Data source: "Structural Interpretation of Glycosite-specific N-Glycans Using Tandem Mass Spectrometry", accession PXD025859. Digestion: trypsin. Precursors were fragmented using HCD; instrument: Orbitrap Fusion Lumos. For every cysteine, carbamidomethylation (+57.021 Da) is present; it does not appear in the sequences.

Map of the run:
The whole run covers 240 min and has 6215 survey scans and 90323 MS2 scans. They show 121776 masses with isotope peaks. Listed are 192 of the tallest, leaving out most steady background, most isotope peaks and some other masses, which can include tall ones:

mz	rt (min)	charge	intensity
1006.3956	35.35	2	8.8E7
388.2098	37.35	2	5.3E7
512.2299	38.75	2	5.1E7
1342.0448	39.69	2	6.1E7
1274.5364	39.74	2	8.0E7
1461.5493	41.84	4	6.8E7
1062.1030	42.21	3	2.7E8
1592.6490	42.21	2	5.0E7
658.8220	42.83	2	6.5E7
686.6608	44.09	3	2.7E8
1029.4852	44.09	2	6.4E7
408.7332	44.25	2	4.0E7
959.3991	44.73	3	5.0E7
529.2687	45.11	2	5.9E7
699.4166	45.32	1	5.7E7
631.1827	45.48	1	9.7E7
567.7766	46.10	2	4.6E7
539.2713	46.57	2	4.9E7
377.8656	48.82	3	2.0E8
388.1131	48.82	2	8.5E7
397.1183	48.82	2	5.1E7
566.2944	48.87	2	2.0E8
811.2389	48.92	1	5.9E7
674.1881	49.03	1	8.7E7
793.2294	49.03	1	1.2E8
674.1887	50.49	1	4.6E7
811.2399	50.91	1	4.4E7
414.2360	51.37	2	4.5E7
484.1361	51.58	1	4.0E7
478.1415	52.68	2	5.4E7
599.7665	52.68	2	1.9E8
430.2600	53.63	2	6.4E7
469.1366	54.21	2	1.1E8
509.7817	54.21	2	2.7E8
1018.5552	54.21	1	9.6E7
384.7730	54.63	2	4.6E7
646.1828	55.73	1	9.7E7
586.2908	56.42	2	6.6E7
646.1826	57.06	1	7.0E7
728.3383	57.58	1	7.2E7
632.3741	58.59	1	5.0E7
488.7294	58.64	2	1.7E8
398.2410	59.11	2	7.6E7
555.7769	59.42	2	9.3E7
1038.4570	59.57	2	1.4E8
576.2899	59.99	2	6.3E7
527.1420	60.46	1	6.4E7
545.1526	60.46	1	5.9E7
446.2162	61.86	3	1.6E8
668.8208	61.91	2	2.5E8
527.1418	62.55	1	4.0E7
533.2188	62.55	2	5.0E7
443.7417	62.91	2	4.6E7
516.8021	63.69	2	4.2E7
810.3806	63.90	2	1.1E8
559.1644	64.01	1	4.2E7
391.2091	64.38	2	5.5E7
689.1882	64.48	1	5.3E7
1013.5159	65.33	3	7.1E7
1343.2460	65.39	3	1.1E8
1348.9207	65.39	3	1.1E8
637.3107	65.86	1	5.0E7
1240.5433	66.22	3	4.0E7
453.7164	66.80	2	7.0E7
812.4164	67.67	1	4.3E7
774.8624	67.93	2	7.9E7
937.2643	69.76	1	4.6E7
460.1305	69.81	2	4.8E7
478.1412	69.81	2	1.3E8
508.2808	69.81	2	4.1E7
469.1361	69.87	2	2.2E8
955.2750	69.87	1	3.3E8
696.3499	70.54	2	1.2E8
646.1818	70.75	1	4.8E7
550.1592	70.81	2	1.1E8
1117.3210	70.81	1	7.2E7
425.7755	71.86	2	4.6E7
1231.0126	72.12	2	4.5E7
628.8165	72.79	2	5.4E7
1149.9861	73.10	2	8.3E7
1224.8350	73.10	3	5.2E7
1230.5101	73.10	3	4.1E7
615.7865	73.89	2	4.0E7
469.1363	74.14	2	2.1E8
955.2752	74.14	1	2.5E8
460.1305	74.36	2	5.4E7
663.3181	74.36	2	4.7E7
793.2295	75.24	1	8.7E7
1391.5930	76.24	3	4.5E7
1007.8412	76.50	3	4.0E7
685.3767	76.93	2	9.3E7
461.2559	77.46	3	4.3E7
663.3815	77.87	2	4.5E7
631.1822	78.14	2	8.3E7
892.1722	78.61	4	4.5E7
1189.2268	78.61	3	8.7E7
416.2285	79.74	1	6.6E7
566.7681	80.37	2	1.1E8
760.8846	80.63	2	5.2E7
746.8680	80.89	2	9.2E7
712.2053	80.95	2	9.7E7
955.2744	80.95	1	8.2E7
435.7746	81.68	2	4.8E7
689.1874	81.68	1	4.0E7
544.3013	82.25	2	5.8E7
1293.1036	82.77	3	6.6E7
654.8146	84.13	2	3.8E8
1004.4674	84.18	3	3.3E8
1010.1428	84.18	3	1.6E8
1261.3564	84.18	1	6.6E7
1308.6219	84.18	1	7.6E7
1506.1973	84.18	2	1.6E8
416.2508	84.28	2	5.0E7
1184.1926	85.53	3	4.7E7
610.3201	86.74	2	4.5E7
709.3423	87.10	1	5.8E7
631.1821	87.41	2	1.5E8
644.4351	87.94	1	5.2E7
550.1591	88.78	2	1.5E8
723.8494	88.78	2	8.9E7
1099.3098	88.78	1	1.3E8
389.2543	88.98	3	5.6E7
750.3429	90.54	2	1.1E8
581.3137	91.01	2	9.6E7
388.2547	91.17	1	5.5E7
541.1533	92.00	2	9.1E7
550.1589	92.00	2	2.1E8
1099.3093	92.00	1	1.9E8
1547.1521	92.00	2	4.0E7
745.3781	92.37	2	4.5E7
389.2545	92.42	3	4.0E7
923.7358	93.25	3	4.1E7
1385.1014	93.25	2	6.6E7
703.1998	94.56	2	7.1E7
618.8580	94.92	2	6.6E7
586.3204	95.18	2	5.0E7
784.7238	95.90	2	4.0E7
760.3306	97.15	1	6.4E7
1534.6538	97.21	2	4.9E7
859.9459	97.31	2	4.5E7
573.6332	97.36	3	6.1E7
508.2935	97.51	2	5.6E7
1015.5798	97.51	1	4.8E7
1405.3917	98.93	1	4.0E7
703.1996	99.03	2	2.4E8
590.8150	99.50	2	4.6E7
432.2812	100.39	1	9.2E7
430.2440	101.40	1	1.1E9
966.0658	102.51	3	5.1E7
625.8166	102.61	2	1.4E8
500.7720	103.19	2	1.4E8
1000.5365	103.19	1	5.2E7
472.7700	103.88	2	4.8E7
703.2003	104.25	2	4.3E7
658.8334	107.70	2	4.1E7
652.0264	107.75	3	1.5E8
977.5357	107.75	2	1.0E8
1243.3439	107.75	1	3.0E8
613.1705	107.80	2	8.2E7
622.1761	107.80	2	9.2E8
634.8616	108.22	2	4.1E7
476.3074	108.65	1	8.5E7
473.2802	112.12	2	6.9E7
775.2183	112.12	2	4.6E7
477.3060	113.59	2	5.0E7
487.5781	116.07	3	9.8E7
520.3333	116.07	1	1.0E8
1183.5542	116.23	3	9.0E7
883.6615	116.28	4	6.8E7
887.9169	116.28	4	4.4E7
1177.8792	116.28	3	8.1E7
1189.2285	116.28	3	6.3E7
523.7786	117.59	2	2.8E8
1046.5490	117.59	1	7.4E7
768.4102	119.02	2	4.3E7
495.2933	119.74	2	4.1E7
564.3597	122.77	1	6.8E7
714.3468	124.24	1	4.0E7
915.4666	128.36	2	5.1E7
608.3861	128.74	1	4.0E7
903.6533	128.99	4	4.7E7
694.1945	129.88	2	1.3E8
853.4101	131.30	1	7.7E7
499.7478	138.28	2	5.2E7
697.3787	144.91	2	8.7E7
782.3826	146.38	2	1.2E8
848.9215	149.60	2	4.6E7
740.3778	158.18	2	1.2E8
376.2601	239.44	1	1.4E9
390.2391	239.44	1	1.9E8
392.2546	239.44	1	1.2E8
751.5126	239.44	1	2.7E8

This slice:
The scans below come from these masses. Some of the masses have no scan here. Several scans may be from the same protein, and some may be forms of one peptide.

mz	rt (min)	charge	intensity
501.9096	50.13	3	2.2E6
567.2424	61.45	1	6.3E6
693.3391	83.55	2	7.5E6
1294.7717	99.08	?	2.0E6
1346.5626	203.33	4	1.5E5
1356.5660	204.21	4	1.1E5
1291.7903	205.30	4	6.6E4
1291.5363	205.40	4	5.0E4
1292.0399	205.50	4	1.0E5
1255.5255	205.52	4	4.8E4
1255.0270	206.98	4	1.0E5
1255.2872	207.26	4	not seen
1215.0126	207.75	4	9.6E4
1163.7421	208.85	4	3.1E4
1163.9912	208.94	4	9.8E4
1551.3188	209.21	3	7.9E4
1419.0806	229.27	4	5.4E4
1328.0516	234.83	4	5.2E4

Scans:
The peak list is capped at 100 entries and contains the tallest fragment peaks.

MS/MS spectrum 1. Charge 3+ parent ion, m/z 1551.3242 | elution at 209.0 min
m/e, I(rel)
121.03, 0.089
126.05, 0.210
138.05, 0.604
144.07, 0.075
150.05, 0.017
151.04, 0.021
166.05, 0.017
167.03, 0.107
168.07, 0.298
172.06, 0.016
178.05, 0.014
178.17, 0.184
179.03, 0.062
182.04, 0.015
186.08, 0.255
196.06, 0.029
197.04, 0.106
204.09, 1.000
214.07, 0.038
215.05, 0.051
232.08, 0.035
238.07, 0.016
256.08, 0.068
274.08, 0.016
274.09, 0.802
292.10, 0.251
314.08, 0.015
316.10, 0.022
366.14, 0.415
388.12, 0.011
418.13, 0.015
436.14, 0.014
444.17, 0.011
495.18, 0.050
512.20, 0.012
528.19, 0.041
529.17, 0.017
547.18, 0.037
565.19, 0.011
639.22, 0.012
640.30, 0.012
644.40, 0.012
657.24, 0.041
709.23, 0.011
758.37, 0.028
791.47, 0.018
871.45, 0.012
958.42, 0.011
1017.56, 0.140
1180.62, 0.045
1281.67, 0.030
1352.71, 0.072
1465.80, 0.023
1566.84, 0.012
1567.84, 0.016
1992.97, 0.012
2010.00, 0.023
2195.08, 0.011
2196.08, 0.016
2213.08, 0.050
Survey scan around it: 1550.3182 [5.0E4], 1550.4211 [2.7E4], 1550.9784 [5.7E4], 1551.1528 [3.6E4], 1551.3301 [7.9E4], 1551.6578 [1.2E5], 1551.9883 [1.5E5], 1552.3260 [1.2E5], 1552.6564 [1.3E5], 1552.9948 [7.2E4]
Explained peaks: HexNAc oxonium at 204.09 | NeuAc-H2O oxonium at 274.09 | HexNAc fragment oxonium at 138.05 | HexHexNAc oxonium at 366.14 | HexNAc-2H2O oxonium at 168.07 | HexNAc-H2O oxonium at 186.08 | NeuAc oxonium at 292.10 | y9 at 1017.56 | HexNAc fragment oxonium at 144.07 | y12 at 1352.71 | Y1 at 2213.08 | y10 at 1180.62 | Hex2HexNAc oxonium at 528.19 | HexHexNAcNeuAc oxonium at 657.24 | y11 at 1281.67 | y13 at 1465.80 | Y0 at 2010.00 | y7 at 791.47 | y14+i at 1567.84 | y14 at 1566.84 | y6 at 644.40 | b6-H2O at 640.30 | HexHexNAcFuc oxonium at 512.20 | b4 at 444.17
Sequence: EEN[Glycan:HexNAc4Hex5Fuc1NeuAc3]ATIATYPEFGVLDLK
Confidence: high
Source protein: Sodium/potassium-transporting ATPase subunit beta-3 (Atp1b3, P97370)

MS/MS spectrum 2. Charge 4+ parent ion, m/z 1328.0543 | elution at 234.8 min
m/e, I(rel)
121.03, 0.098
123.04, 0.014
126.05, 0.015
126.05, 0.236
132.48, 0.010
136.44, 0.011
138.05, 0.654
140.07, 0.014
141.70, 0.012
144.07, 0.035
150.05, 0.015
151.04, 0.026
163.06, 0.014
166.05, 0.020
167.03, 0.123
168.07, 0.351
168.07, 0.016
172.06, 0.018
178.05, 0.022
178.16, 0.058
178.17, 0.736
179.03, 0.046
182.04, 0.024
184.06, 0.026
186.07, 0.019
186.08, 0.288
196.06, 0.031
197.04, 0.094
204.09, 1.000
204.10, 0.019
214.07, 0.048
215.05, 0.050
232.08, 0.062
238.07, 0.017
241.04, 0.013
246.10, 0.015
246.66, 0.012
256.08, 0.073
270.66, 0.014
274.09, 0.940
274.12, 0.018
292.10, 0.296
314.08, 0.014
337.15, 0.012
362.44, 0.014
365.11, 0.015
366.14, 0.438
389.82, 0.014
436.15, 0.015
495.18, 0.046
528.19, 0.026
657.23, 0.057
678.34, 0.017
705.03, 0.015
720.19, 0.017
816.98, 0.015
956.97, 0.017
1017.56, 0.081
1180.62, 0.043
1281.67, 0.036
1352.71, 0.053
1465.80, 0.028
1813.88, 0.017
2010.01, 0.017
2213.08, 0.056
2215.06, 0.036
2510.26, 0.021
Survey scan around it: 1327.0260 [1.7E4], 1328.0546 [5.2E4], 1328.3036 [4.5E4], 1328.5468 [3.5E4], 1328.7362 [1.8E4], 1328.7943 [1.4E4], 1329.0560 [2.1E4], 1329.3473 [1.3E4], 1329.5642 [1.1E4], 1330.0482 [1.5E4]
Explained peaks: HexNAc oxonium at 204.09 | NeuAc-H2O oxonium at 274.09 | HexNAc fragment oxonium at 138.05 | HexHexNAc oxonium at 366.14 | HexNAc-2H2O oxonium at 168.07 | NeuAc oxonium at 292.10 | HexNAc-H2O oxonium at 186.08 | y9 at 1017.56 | HexHexNAcNeuAc oxonium at 657.23 | Y1 at 2213.08 | y12 at 1352.71 | y10 at 1180.62 | y11 at 1281.67 | HexNAc fragment oxonium at 144.07 | y13 at 1465.80 | Hex2HexNAc oxonium at 528.19 | Y0 at 2010.01
Sequence: EENATIATYPEFGVLDLK carrying about 3298 Da of N-glycan of unsettled composition, taking the precursor as the M+1 isotope peak
Confidence: high
Source protein: Sodium/potassium-transporting ATPase subunit beta-3 (Atp1b3, P97370)

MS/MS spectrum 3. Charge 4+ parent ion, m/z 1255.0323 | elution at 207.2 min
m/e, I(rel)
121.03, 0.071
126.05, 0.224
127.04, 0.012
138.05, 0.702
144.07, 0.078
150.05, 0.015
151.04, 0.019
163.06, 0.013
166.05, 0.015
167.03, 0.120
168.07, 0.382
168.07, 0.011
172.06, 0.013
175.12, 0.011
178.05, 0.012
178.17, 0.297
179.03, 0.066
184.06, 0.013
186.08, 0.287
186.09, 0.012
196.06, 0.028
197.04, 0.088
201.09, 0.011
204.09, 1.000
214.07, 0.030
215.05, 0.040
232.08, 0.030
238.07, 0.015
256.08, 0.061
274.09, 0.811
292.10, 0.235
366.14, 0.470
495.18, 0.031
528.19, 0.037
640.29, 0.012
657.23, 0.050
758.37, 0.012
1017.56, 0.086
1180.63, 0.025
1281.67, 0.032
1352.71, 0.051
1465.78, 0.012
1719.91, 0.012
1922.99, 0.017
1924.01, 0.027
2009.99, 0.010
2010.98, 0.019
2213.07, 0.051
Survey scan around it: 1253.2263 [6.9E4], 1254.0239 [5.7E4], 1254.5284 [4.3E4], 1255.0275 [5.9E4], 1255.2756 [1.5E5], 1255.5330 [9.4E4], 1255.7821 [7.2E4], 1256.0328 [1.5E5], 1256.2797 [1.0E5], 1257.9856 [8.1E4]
Explained peaks: HexNAc oxonium at 204.09 | NeuAc-H2O oxonium at 274.09 | HexNAc fragment oxonium at 138.05 | HexHexNAc oxonium at 366.14 | HexNAc-2H2O oxonium at 168.07 | HexNAc-H2O oxonium at 186.08 | NeuAc oxonium at 292.10 | y9 at 1017.56 | HexNAc fragment oxonium at 144.07 | y12 at 1352.71 | Y1 at 2213.07 | HexHexNAcNeuAc oxonium at 657.23 | Hex2HexNAc oxonium at 528.19 | y11 at 1281.67 | y10 at 1180.63 | Y0+i at 2010.98 | b6-H2O at 640.29 | internal-NA at 186.09 | y13 at 1465.78 | Y0 at 2009.99
Sequence: EENATIATYPEFGVLDLK with an N-glycan of about 3007 Da, composition not settled
Confidence: high
Source protein: Sodium/potassium-transporting ATPase subunit beta-3 (Atp1b3, P97370)

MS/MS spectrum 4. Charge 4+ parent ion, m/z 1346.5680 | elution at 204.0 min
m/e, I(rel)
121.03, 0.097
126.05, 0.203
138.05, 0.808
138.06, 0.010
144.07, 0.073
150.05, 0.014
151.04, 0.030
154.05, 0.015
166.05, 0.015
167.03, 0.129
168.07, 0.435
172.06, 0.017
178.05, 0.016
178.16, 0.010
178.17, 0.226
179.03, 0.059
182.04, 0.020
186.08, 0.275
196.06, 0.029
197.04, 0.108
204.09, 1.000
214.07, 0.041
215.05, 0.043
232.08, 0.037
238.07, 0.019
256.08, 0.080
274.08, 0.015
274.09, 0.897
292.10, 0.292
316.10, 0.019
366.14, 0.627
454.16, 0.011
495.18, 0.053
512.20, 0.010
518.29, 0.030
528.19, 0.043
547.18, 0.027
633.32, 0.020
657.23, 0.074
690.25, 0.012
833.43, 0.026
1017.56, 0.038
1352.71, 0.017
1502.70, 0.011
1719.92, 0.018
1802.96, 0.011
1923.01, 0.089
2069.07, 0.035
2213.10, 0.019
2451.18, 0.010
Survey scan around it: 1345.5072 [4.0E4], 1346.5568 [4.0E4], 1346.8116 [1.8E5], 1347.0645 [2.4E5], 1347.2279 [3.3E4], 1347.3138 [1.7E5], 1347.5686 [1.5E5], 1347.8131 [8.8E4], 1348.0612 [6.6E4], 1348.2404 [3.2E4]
Explained peaks: none
Sequence: unassigned

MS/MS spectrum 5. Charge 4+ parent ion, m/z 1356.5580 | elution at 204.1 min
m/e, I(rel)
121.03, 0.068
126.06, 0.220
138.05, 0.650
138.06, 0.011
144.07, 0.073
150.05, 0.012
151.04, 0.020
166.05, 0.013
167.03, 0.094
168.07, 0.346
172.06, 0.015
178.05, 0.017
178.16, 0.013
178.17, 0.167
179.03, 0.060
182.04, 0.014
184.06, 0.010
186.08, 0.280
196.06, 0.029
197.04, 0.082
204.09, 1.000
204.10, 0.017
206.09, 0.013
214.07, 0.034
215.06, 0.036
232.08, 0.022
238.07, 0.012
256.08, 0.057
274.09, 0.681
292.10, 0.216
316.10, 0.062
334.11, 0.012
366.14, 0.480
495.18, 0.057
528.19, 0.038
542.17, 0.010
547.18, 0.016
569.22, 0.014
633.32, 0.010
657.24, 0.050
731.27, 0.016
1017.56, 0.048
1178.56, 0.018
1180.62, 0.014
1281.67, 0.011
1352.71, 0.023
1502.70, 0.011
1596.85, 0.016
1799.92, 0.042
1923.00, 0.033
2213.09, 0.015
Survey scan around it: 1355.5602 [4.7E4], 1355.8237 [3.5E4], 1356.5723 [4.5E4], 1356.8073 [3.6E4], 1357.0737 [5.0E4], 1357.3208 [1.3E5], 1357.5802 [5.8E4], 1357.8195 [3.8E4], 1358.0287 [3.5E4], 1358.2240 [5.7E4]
Explained peaks: none
Sequence: unidentified

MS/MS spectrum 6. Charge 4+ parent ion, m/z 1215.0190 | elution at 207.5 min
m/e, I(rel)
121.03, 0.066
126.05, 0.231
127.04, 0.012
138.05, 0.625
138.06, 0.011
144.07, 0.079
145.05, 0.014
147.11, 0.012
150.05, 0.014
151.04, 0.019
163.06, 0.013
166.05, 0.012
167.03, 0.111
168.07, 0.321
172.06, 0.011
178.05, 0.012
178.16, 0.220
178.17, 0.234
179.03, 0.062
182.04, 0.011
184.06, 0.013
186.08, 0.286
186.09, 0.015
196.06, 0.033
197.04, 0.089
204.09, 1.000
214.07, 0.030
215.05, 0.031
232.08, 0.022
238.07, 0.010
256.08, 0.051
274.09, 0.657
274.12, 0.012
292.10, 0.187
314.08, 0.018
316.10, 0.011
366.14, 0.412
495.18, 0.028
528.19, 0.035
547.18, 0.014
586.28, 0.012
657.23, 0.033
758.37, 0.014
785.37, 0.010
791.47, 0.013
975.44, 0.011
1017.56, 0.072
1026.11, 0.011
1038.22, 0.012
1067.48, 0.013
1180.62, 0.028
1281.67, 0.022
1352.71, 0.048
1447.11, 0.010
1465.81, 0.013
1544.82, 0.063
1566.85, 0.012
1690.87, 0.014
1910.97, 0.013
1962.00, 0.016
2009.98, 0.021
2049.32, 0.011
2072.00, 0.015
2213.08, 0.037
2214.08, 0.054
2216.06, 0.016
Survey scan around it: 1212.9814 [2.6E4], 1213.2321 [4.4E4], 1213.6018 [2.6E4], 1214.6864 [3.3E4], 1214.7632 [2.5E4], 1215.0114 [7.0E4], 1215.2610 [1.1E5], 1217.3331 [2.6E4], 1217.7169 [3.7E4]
Explained peaks: HexNAc oxonium at 204.09 | NeuAc-H2O oxonium at 274.09 | HexNAc fragment oxonium at 138.05 | HexHexNAc oxonium at 366.14 | HexNAc-2H2O oxonium at 168.07 | HexNAc-H2O oxonium at 186.08 | NeuAc oxonium at 292.10 | HexNAc fragment oxonium at 144.07 | y9 at 1017.56 | Y1+i at 2214.08 | y12 at 1352.71 | Y1 at 2213.08 | Hex2HexNAc oxonium at 528.19 | HexHexNAcNeuAc oxonium at 657.23 | y10 at 1180.62 | y11 at 1281.67 | Y0 at 2009.98 | internal-NA at 186.09 | y13 at 1465.81 | y7 at 791.47 | y1 at 147.11 | y14 at 1566.85 | b9-H2O at 975.44
Sequence: EEN[Glycan:HexNAc7Hex7NeuAc1]ATIATYPEFGVLDLK
Confidence: high
Source protein: Sodium/potassium-transporting ATPase subunit beta-3 (Atp1b3, P97370)

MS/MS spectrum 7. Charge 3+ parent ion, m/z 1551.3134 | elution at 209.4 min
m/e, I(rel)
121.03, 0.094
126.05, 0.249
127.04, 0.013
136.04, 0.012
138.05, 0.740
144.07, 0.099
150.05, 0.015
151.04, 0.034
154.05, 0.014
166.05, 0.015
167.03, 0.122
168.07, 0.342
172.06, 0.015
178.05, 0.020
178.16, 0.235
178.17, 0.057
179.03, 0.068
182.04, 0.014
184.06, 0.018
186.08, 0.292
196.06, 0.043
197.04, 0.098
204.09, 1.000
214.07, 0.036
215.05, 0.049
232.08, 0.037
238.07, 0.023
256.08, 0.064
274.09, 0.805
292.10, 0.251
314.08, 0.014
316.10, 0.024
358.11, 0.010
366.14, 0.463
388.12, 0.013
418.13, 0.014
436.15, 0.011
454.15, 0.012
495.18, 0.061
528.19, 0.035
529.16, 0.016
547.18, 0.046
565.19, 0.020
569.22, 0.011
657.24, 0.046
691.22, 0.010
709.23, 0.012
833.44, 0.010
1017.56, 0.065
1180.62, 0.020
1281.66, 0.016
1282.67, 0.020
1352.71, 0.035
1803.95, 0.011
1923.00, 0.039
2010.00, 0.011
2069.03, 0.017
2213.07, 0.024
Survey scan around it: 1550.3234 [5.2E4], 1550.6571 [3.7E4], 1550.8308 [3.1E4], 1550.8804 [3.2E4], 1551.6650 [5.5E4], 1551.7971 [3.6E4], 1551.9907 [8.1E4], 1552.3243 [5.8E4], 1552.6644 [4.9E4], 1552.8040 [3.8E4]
Explained peaks: HexNAc oxonium at 204.09 | NeuAc-H2O oxonium at 274.09 | HexNAc fragment oxonium at 138.05 | HexHexNAc oxonium at 366.14 | HexNAc-2H2O oxonium at 168.07 | HexNAc-H2O oxonium at 186.08 | NeuAc oxonium at 292.10 | HexNAc fragment oxonium at 144.07 | y9 at 1017.56 | HexHexNAcNeuAc oxonium at 657.24 | Hex2HexNAc oxonium at 528.19 | y12 at 1352.71 | Y1 at 2213.07 | y10 at 1180.62 | y11+i at 1282.67 | y11 at 1281.66 | Y0 at 2010.00
Sequence: EEN[Glycan:HexNAc2Hex12NeuAc1]ATIATYPEFGVLDLK
Confidence: high
Source protein: Sodium/potassium-transporting ATPase subunit beta-3 (Atp1b3, P97370)

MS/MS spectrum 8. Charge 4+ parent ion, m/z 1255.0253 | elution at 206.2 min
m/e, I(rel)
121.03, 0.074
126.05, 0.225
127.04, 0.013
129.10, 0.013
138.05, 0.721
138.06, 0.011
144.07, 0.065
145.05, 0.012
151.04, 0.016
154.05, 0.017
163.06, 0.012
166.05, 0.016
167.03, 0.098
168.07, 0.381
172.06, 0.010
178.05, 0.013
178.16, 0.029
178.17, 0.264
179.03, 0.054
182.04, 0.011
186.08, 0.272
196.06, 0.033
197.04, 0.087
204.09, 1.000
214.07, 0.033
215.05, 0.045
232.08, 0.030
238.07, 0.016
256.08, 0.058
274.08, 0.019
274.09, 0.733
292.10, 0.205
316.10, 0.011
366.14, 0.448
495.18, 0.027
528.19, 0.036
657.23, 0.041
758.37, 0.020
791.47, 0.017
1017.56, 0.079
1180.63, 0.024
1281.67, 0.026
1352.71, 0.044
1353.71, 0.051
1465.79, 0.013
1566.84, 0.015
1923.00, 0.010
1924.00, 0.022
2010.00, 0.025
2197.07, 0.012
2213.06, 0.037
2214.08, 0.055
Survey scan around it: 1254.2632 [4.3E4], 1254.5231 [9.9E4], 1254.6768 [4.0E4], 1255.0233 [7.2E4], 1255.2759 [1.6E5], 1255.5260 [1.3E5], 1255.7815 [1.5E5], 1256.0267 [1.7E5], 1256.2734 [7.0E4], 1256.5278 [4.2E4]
Explained peaks: none
Sequence: unknown

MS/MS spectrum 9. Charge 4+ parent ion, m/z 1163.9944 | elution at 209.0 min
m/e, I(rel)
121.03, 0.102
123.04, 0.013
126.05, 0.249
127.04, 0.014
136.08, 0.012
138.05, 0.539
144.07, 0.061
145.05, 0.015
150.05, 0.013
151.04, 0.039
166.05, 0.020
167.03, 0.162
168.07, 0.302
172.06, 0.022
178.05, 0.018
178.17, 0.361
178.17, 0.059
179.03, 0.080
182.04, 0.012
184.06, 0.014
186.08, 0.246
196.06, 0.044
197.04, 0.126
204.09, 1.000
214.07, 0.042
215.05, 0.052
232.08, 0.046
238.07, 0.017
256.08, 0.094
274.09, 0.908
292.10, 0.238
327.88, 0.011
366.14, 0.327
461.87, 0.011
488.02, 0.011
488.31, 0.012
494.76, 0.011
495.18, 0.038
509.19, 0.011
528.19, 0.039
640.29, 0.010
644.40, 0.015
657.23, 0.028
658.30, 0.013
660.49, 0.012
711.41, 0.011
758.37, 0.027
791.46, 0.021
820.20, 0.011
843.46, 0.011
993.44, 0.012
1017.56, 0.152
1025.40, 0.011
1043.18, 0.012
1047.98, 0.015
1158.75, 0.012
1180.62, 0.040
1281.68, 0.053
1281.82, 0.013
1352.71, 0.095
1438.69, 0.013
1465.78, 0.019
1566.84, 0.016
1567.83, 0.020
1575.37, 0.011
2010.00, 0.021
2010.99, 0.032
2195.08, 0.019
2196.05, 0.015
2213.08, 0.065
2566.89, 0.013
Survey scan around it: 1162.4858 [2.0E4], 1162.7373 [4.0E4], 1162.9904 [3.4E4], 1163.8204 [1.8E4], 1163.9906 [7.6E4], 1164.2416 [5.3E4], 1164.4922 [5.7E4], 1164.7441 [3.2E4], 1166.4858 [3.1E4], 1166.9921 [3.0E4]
Explained peaks: HexNAc oxonium at 204.09 | NeuAc-H2O oxonium at 274.09 | HexNAc fragment oxonium at 138.05 | HexHexNAc oxonium at 366.14 | HexNAc-2H2O oxonium at 168.07 | HexNAc-H2O oxonium at 186.08 | NeuAc oxonium at 292.10 | y9 at 1017.56 | y12 at 1352.71 | Y1 at 2213.08 | HexNAc fragment oxonium at 144.07 | y11 at 1281.68 | y10 at 1180.62 | Hex2HexNAc oxonium at 528.19 | Y0+i at 2010.99 | HexHexNAcNeuAc oxonium at 657.23 | y7 at 791.46 | Y0 at 2010.00 | y14+i at 1567.83 | y13 at 1465.78 | y14 at 1566.84 | y6 at 644.40 | b6 at 658.30 | b9 at 993.44 | y4 at 488.31 | immonium Y at 136.08 | b6-H2O at 640.29
Sequence: EENATIATYPEFGVLDLK carrying about 2642 Da of N-glycan of unsettled composition, taking the precursor as the M+1 isotope peak
Confidence: high
Source protein: Sodium/potassium-transporting ATPase subunit beta-3 (Atp1b3, P97370)

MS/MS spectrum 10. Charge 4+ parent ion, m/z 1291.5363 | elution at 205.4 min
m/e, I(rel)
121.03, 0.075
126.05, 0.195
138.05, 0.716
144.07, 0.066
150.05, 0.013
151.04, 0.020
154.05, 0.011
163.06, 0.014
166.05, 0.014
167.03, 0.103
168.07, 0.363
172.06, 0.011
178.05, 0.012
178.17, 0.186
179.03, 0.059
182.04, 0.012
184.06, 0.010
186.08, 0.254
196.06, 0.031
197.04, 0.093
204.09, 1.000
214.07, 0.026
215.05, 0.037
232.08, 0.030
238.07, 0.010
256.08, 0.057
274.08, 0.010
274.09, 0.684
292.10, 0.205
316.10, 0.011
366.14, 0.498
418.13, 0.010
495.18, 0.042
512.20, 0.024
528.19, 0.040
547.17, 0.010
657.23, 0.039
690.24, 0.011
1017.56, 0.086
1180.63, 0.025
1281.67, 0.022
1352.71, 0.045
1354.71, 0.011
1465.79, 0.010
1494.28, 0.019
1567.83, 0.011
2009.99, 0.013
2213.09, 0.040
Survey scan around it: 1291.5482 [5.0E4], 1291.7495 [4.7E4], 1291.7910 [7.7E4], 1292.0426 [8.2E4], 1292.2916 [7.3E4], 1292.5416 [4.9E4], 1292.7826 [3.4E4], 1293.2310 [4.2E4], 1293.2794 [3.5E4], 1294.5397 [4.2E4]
Explained peaks: HexNAc oxonium at 204.09 | HexNAc fragment oxonium at 138.05 | NeuAc-H2O oxonium at 274.09 | HexHexNAc oxonium at 366.14 | HexNAc-2H2O oxonium at 168.07 | HexNAc-H2O oxonium at 186.08 | NeuAc oxonium at 292.10 | y9 at 1017.56 | HexNAc fragment oxonium at 144.07 | y12 at 1352.71 | Y1 at 2213.09 | Hex2HexNAc oxonium at 528.19 | HexHexNAcNeuAc oxonium at 657.23 | y10 at 1180.63 | HexHexNAcFuc oxonium at 512.20 | y11 at 1281.67 | Y0 at 2009.99 | y13 at 1465.79
Sequence: EENATIATYPEFGVLDLK, glycosylated (about 3153 Da of glycan, composition uncertain)
Confidence: high
Source protein: Sodium/potassium-transporting ATPase subunit beta-3 (Atp1b3, P97370)

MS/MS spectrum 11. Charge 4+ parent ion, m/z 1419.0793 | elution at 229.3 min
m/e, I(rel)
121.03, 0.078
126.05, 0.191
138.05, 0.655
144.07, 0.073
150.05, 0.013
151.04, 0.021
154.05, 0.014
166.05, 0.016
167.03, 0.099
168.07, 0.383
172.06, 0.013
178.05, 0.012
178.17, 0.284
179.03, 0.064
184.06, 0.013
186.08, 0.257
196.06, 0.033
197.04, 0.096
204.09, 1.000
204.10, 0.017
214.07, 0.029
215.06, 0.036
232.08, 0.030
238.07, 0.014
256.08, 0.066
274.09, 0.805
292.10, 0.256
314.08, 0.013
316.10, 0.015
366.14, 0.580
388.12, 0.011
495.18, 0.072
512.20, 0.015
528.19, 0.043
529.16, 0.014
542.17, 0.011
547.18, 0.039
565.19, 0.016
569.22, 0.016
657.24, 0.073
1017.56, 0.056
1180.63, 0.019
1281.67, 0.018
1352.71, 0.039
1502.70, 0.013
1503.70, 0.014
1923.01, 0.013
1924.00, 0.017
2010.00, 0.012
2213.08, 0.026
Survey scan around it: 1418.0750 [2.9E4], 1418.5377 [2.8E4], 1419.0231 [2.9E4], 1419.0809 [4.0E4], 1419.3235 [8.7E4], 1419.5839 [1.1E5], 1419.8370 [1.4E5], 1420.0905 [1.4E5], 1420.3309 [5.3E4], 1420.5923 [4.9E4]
Explained peaks: HexNAc oxonium at 204.09 | NeuAc-H2O oxonium at 274.09 | HexNAc fragment oxonium at 138.05 | HexHexNAc oxonium at 366.14 | HexNAc-2H2O oxonium at 168.07 | HexNAc-H2O oxonium at 186.08 | NeuAc oxonium at 292.10 | HexHexNAcNeuAc oxonium at 657.24 | HexNAc fragment oxonium at 144.07 | y9 at 1017.56 | Hex2HexNAc oxonium at 528.19 | y12 at 1352.71 | Y1 at 2213.08 | y10 at 1180.63 | y11 at 1281.67 | HexHexNAcFuc oxonium at 512.20 | Y0 at 2010.00
Sequence: EEN[Glycan:HexNAc6Hex7Fuc1NeuAc4]ATIATYPEFGVLDLK
Confidence: high
Source protein: Sodium/potassium-transporting ATPase subunit beta-3 (Atp1b3, P97370)

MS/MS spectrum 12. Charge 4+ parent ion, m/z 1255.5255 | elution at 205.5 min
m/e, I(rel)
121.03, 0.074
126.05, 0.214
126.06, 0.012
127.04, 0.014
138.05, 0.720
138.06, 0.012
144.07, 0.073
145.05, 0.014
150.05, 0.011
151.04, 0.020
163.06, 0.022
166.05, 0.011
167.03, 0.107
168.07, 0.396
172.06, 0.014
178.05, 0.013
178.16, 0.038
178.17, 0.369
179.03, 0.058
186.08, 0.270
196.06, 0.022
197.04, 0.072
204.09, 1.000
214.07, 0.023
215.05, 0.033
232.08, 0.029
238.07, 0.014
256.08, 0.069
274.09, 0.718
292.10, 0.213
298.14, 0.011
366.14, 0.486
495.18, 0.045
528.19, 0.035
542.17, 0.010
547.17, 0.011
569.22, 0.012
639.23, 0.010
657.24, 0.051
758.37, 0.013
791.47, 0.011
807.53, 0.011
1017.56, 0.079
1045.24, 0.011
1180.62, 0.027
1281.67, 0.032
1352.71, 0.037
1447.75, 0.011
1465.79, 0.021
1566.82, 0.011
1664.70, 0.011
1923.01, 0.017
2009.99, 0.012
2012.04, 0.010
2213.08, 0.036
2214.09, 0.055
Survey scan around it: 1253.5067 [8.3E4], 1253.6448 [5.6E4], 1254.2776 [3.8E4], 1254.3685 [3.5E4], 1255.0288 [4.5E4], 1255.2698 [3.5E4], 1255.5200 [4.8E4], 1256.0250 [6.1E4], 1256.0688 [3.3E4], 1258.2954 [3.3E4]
Explained peaks: HexNAc oxonium at 204.09 | HexNAc fragment oxonium at 138.05 | NeuAc-H2O oxonium at 274.09 | HexHexNAc oxonium at 366.14 | HexNAc-2H2O oxonium at 168.07 | HexNAc-H2O oxonium at 186.08 | NeuAc oxonium at 292.10 | y9 at 1017.56 | HexNAc fragment oxonium at 144.07 | Y1+i at 2214.09 | HexHexNAcNeuAc oxonium at 657.24 | y12 at 1352.71 | Y1 at 2213.08 | Hex2HexNAc oxonium at 528.19 | y11 at 1281.67 | y10 at 1180.62 | y13 at 1465.79 | Y0 at 2009.99 | y14 at 1566.82 | y7 at 791.47
Sequence: EENATIATYPEFGVLDLK with an N-glycan of about 3009 Da, composition not settled
Confidence: high
Source protein: Sodium/potassium-transporting ATPase subunit beta-3 (Atp1b3, P97370)

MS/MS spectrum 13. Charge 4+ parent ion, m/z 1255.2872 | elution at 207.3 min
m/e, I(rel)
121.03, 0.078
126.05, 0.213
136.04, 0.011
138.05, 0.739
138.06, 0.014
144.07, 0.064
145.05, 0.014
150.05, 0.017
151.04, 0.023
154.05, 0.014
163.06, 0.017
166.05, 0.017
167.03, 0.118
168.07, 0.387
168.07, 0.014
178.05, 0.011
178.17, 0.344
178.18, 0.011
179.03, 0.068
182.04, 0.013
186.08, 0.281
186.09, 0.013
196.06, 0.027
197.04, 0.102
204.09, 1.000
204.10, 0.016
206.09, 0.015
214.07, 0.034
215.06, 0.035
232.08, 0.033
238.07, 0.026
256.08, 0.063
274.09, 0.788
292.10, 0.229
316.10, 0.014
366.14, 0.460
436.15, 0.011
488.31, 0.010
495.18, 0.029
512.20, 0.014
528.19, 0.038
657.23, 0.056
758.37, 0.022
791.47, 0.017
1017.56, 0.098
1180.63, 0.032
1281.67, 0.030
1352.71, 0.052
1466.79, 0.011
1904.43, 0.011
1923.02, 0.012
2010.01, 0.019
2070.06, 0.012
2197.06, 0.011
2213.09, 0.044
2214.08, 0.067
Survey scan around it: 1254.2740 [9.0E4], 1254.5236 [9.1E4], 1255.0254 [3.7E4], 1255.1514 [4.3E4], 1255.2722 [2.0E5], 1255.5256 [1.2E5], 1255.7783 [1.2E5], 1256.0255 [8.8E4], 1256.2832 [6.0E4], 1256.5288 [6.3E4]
Explained peaks: HexNAc oxonium at 204.09 | NeuAc-H2O oxonium at 274.09 | HexNAc fragment oxonium at 138.05 | HexHexNAc oxonium at 366.14 | HexNAc-2H2O oxonium at 168.07 | HexNAc-H2O oxonium at 186.08 | NeuAc oxonium at 292.10 | y9 at 1017.56 | Y1+i at 2214.08 | HexNAc fragment oxonium at 144.07 | HexHexNAcNeuAc oxonium at 657.23 | y12 at 1352.71 | Y1 at 2213.09 | Hex2HexNAc oxonium at 528.19 | y10 at 1180.63 | y11 at 1281.67 | Y0 at 2010.01 | y7 at 791.47 | HexHexNAcFuc oxonium at 512.20 | internal-NA at 186.09 | y4 at 488.31
Sequence: EENATIATYPEFGVLDLK carrying about 3008 Da of N-glycan of unsettled composition
Confidence: high
Source protein: Sodium/potassium-transporting ATPase subunit beta-3 (Atp1b3, P97370)

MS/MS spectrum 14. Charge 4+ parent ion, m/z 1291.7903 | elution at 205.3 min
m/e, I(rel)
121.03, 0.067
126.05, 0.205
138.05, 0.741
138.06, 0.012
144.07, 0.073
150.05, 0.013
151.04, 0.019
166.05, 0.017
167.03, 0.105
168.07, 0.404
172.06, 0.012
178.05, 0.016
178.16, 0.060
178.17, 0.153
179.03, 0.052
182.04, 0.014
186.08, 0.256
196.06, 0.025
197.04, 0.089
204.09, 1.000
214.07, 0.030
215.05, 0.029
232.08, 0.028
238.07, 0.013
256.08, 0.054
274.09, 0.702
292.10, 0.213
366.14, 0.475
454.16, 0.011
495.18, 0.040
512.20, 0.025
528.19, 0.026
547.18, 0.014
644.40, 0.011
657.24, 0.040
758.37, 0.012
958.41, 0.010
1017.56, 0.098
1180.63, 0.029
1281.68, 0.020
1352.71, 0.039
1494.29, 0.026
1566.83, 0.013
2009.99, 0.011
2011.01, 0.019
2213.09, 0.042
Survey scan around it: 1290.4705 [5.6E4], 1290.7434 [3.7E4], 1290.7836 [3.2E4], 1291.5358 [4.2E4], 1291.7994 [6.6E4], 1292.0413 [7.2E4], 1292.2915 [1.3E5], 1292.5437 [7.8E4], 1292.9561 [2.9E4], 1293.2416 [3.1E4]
Explained peaks: HexNAc oxonium at 204.09 | HexNAc fragment oxonium at 138.05 | NeuAc-H2O oxonium at 274.09 | HexHexNAc oxonium at 366.14 | HexNAc-2H2O oxonium at 168.07 | HexNAc-H2O oxonium at 186.08 | NeuAc oxonium at 292.10 | y9 at 1017.56 | HexNAc fragment oxonium at 144.07 | Y1 at 2213.09 | HexHexNAcNeuAc oxonium at 657.24 | y12 at 1352.71 | y10 at 1180.63 | Hex2HexNAc oxonium at 528.19 | HexHexNAcFuc oxonium at 512.20 | y11 at 1281.68 | y14 at 1566.83 | y6 at 644.40 | Y0 at 2009.99
Sequence: EENATIATYPEFGVLDLK carrying about 3153 Da of N-glycan of unsettled composition, taking the precursor as the M+1 isotope peak
Confidence: high
Source protein: Sodium/potassium-transporting ATPase subunit beta-3 (Atp1b3, P97370)

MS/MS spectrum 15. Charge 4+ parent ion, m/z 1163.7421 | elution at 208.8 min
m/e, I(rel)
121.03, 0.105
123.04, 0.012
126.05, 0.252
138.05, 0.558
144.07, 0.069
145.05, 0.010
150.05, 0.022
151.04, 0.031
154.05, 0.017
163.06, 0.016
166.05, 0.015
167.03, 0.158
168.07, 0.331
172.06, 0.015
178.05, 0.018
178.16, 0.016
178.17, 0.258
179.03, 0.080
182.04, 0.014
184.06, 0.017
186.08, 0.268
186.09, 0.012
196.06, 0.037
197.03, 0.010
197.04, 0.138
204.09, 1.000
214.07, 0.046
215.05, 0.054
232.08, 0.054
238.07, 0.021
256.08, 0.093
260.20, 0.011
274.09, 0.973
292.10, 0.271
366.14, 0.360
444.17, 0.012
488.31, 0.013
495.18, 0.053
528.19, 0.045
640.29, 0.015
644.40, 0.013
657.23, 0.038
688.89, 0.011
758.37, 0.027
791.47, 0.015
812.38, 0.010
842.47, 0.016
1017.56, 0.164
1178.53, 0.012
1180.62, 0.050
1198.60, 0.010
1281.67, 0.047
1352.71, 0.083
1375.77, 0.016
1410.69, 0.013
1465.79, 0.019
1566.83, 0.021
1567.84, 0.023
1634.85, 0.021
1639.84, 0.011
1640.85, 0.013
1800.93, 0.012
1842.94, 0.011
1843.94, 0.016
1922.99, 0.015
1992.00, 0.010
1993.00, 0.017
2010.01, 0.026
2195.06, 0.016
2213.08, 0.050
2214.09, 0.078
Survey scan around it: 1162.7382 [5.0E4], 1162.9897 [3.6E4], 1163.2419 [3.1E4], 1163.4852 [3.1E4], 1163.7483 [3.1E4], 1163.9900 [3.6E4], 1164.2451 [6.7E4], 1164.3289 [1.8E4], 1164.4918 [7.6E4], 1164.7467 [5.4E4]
Explained peaks: HexNAc oxonium at 204.09 | NeuAc-H2O oxonium at 274.09 | HexNAc fragment oxonium at 138.05 | HexHexNAc oxonium at 366.14 | HexNAc-2H2O oxonium at 168.07 | NeuAc oxonium at 292.10 | HexNAc-H2O oxonium at 186.08 | y9 at 1017.56 | y12 at 1352.71 | Y1+i at 2214.09 | HexNAc fragment oxonium at 144.07 | y10 at 1180.62 | Y1 at 2213.08 | y11 at 1281.67 | Hex2HexNAc oxonium at 528.19 | HexHexNAcNeuAc oxonium at 657.23 | Y0 at 2010.01 | y14+i at 1567.84 | y14 at 1566.83 | y13 at 1465.79 | y7 at 791.47 | b6-H2O at 640.29 | y6 at 644.40 | y4 at 488.31 | internal-NA at 186.09 | b4 at 444.17 | y2 at 260.20 | b8-H2O at 812.38
Sequence: EENATIATYPEFGVLDLK with an N-glycan of about 2642 Da, composition not settled
Confidence: high
Source protein: Sodium/potassium-transporting ATPase subunit beta-3 (Atp1b3, P97370)

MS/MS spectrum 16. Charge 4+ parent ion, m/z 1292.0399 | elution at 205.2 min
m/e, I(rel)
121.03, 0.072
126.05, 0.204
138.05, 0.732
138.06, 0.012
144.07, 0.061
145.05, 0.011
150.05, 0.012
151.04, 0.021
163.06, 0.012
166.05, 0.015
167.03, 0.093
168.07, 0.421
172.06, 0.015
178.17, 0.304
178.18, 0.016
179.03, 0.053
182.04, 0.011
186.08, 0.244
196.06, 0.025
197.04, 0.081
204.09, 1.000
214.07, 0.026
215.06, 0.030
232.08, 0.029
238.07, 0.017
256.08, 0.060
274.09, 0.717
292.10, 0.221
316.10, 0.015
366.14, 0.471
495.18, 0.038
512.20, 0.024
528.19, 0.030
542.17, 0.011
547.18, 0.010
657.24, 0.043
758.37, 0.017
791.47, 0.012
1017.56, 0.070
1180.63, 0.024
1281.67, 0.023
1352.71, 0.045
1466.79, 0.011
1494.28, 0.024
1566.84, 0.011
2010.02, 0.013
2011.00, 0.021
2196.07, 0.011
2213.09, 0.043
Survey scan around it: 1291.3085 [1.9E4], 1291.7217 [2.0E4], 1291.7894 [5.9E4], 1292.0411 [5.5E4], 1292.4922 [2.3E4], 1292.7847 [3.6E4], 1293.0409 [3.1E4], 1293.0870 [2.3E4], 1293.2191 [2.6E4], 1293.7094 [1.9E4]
Explained peaks: HexNAc oxonium at 204.09 | HexNAc fragment oxonium at 138.05 | NeuAc-H2O oxonium at 274.09 | HexHexNAc oxonium at 366.14 | HexNAc-2H2O oxonium at 168.07 | HexNAc-H2O oxonium at 186.08 | NeuAc oxonium at 292.10 | y9 at 1017.56 | HexNAc fragment oxonium at 144.07 | y12 at 1352.71 | HexHexNAcNeuAc oxonium at 657.24 | Y1 at 2213.09 | Hex2HexNAc oxonium at 528.19 | HexHexNAcFuc oxonium at 512.20 | y10 at 1180.63 | y11 at 1281.67 | Y0 at 2010.02 | y7 at 791.47 | y14 at 1566.84
Sequence: EENATIATYPEFGVLDLK plus an N-glycan near 3155 Da; its composition is open
Confidence: high
Source protein: Sodium/potassium-transporting ATPase subunit beta-3 (Atp1b3, P97370)

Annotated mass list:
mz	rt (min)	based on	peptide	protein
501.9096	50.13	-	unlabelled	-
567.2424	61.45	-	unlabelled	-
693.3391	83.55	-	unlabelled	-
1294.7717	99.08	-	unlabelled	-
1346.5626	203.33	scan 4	unlabelled	-
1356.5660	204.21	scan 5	unlabelled	-
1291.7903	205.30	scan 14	EENATIATYPEFGVLDLK, glycosylated (about 3153 Da of glycan, composition uncertain), taking the precursor as the M+1 isotope peak	Atp1b3
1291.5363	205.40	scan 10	EENATIATYPEFGVLDLK, glycosylated (about 3153 Da of glycan, composition uncertain)	Atp1b3
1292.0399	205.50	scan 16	EENATIATYPEFGVLDLK carrying about 3155 Da of N-glycan of unsettled composition	Atp1b3
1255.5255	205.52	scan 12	EENATIATYPEFGVLDLK, glycosylated (about 3009 Da of glycan, composition uncertain)	Atp1b3
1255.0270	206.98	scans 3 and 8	EENATIATYPEFGVLDLK, glycosylated (about 3007 Da of glycan, composition uncertain)	Atp1b3
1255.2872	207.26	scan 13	EENATIATYPEFGVLDLK carrying about 3008 Da of N-glycan of unsettled composition	Atp1b3
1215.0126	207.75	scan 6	EEN[Glycan:HexNAc7Hex7NeuAc1]ATIATYPEFGVLDLK	Atp1b3
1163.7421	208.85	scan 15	EENATIATYPEFGVLDLK with an N-glycan of about 2642 Da, composition not settled	Atp1b3
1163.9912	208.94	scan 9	EENATIATYPEFGVLDLK, glycosylated (about 2642 Da of glycan, composition uncertain), taking the precursor as the M+1 isotope peak	Atp1b3
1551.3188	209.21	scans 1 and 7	EEN[Glycan:HexNAc4Hex5Fuc1NeuAc3]ATIATYPEFGVLDLK	Atp1b3
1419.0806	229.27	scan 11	EEN[Glycan:HexNAc6Hex7Fuc1NeuAc4]ATIATYPEFGVLDLK	Atp1b3
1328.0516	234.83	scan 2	EENATIATYPEFGVLDLK plus an N-glycan near 3298 Da; its composition is open, taking the precursor as the M+1 isotope peak	Atp1b3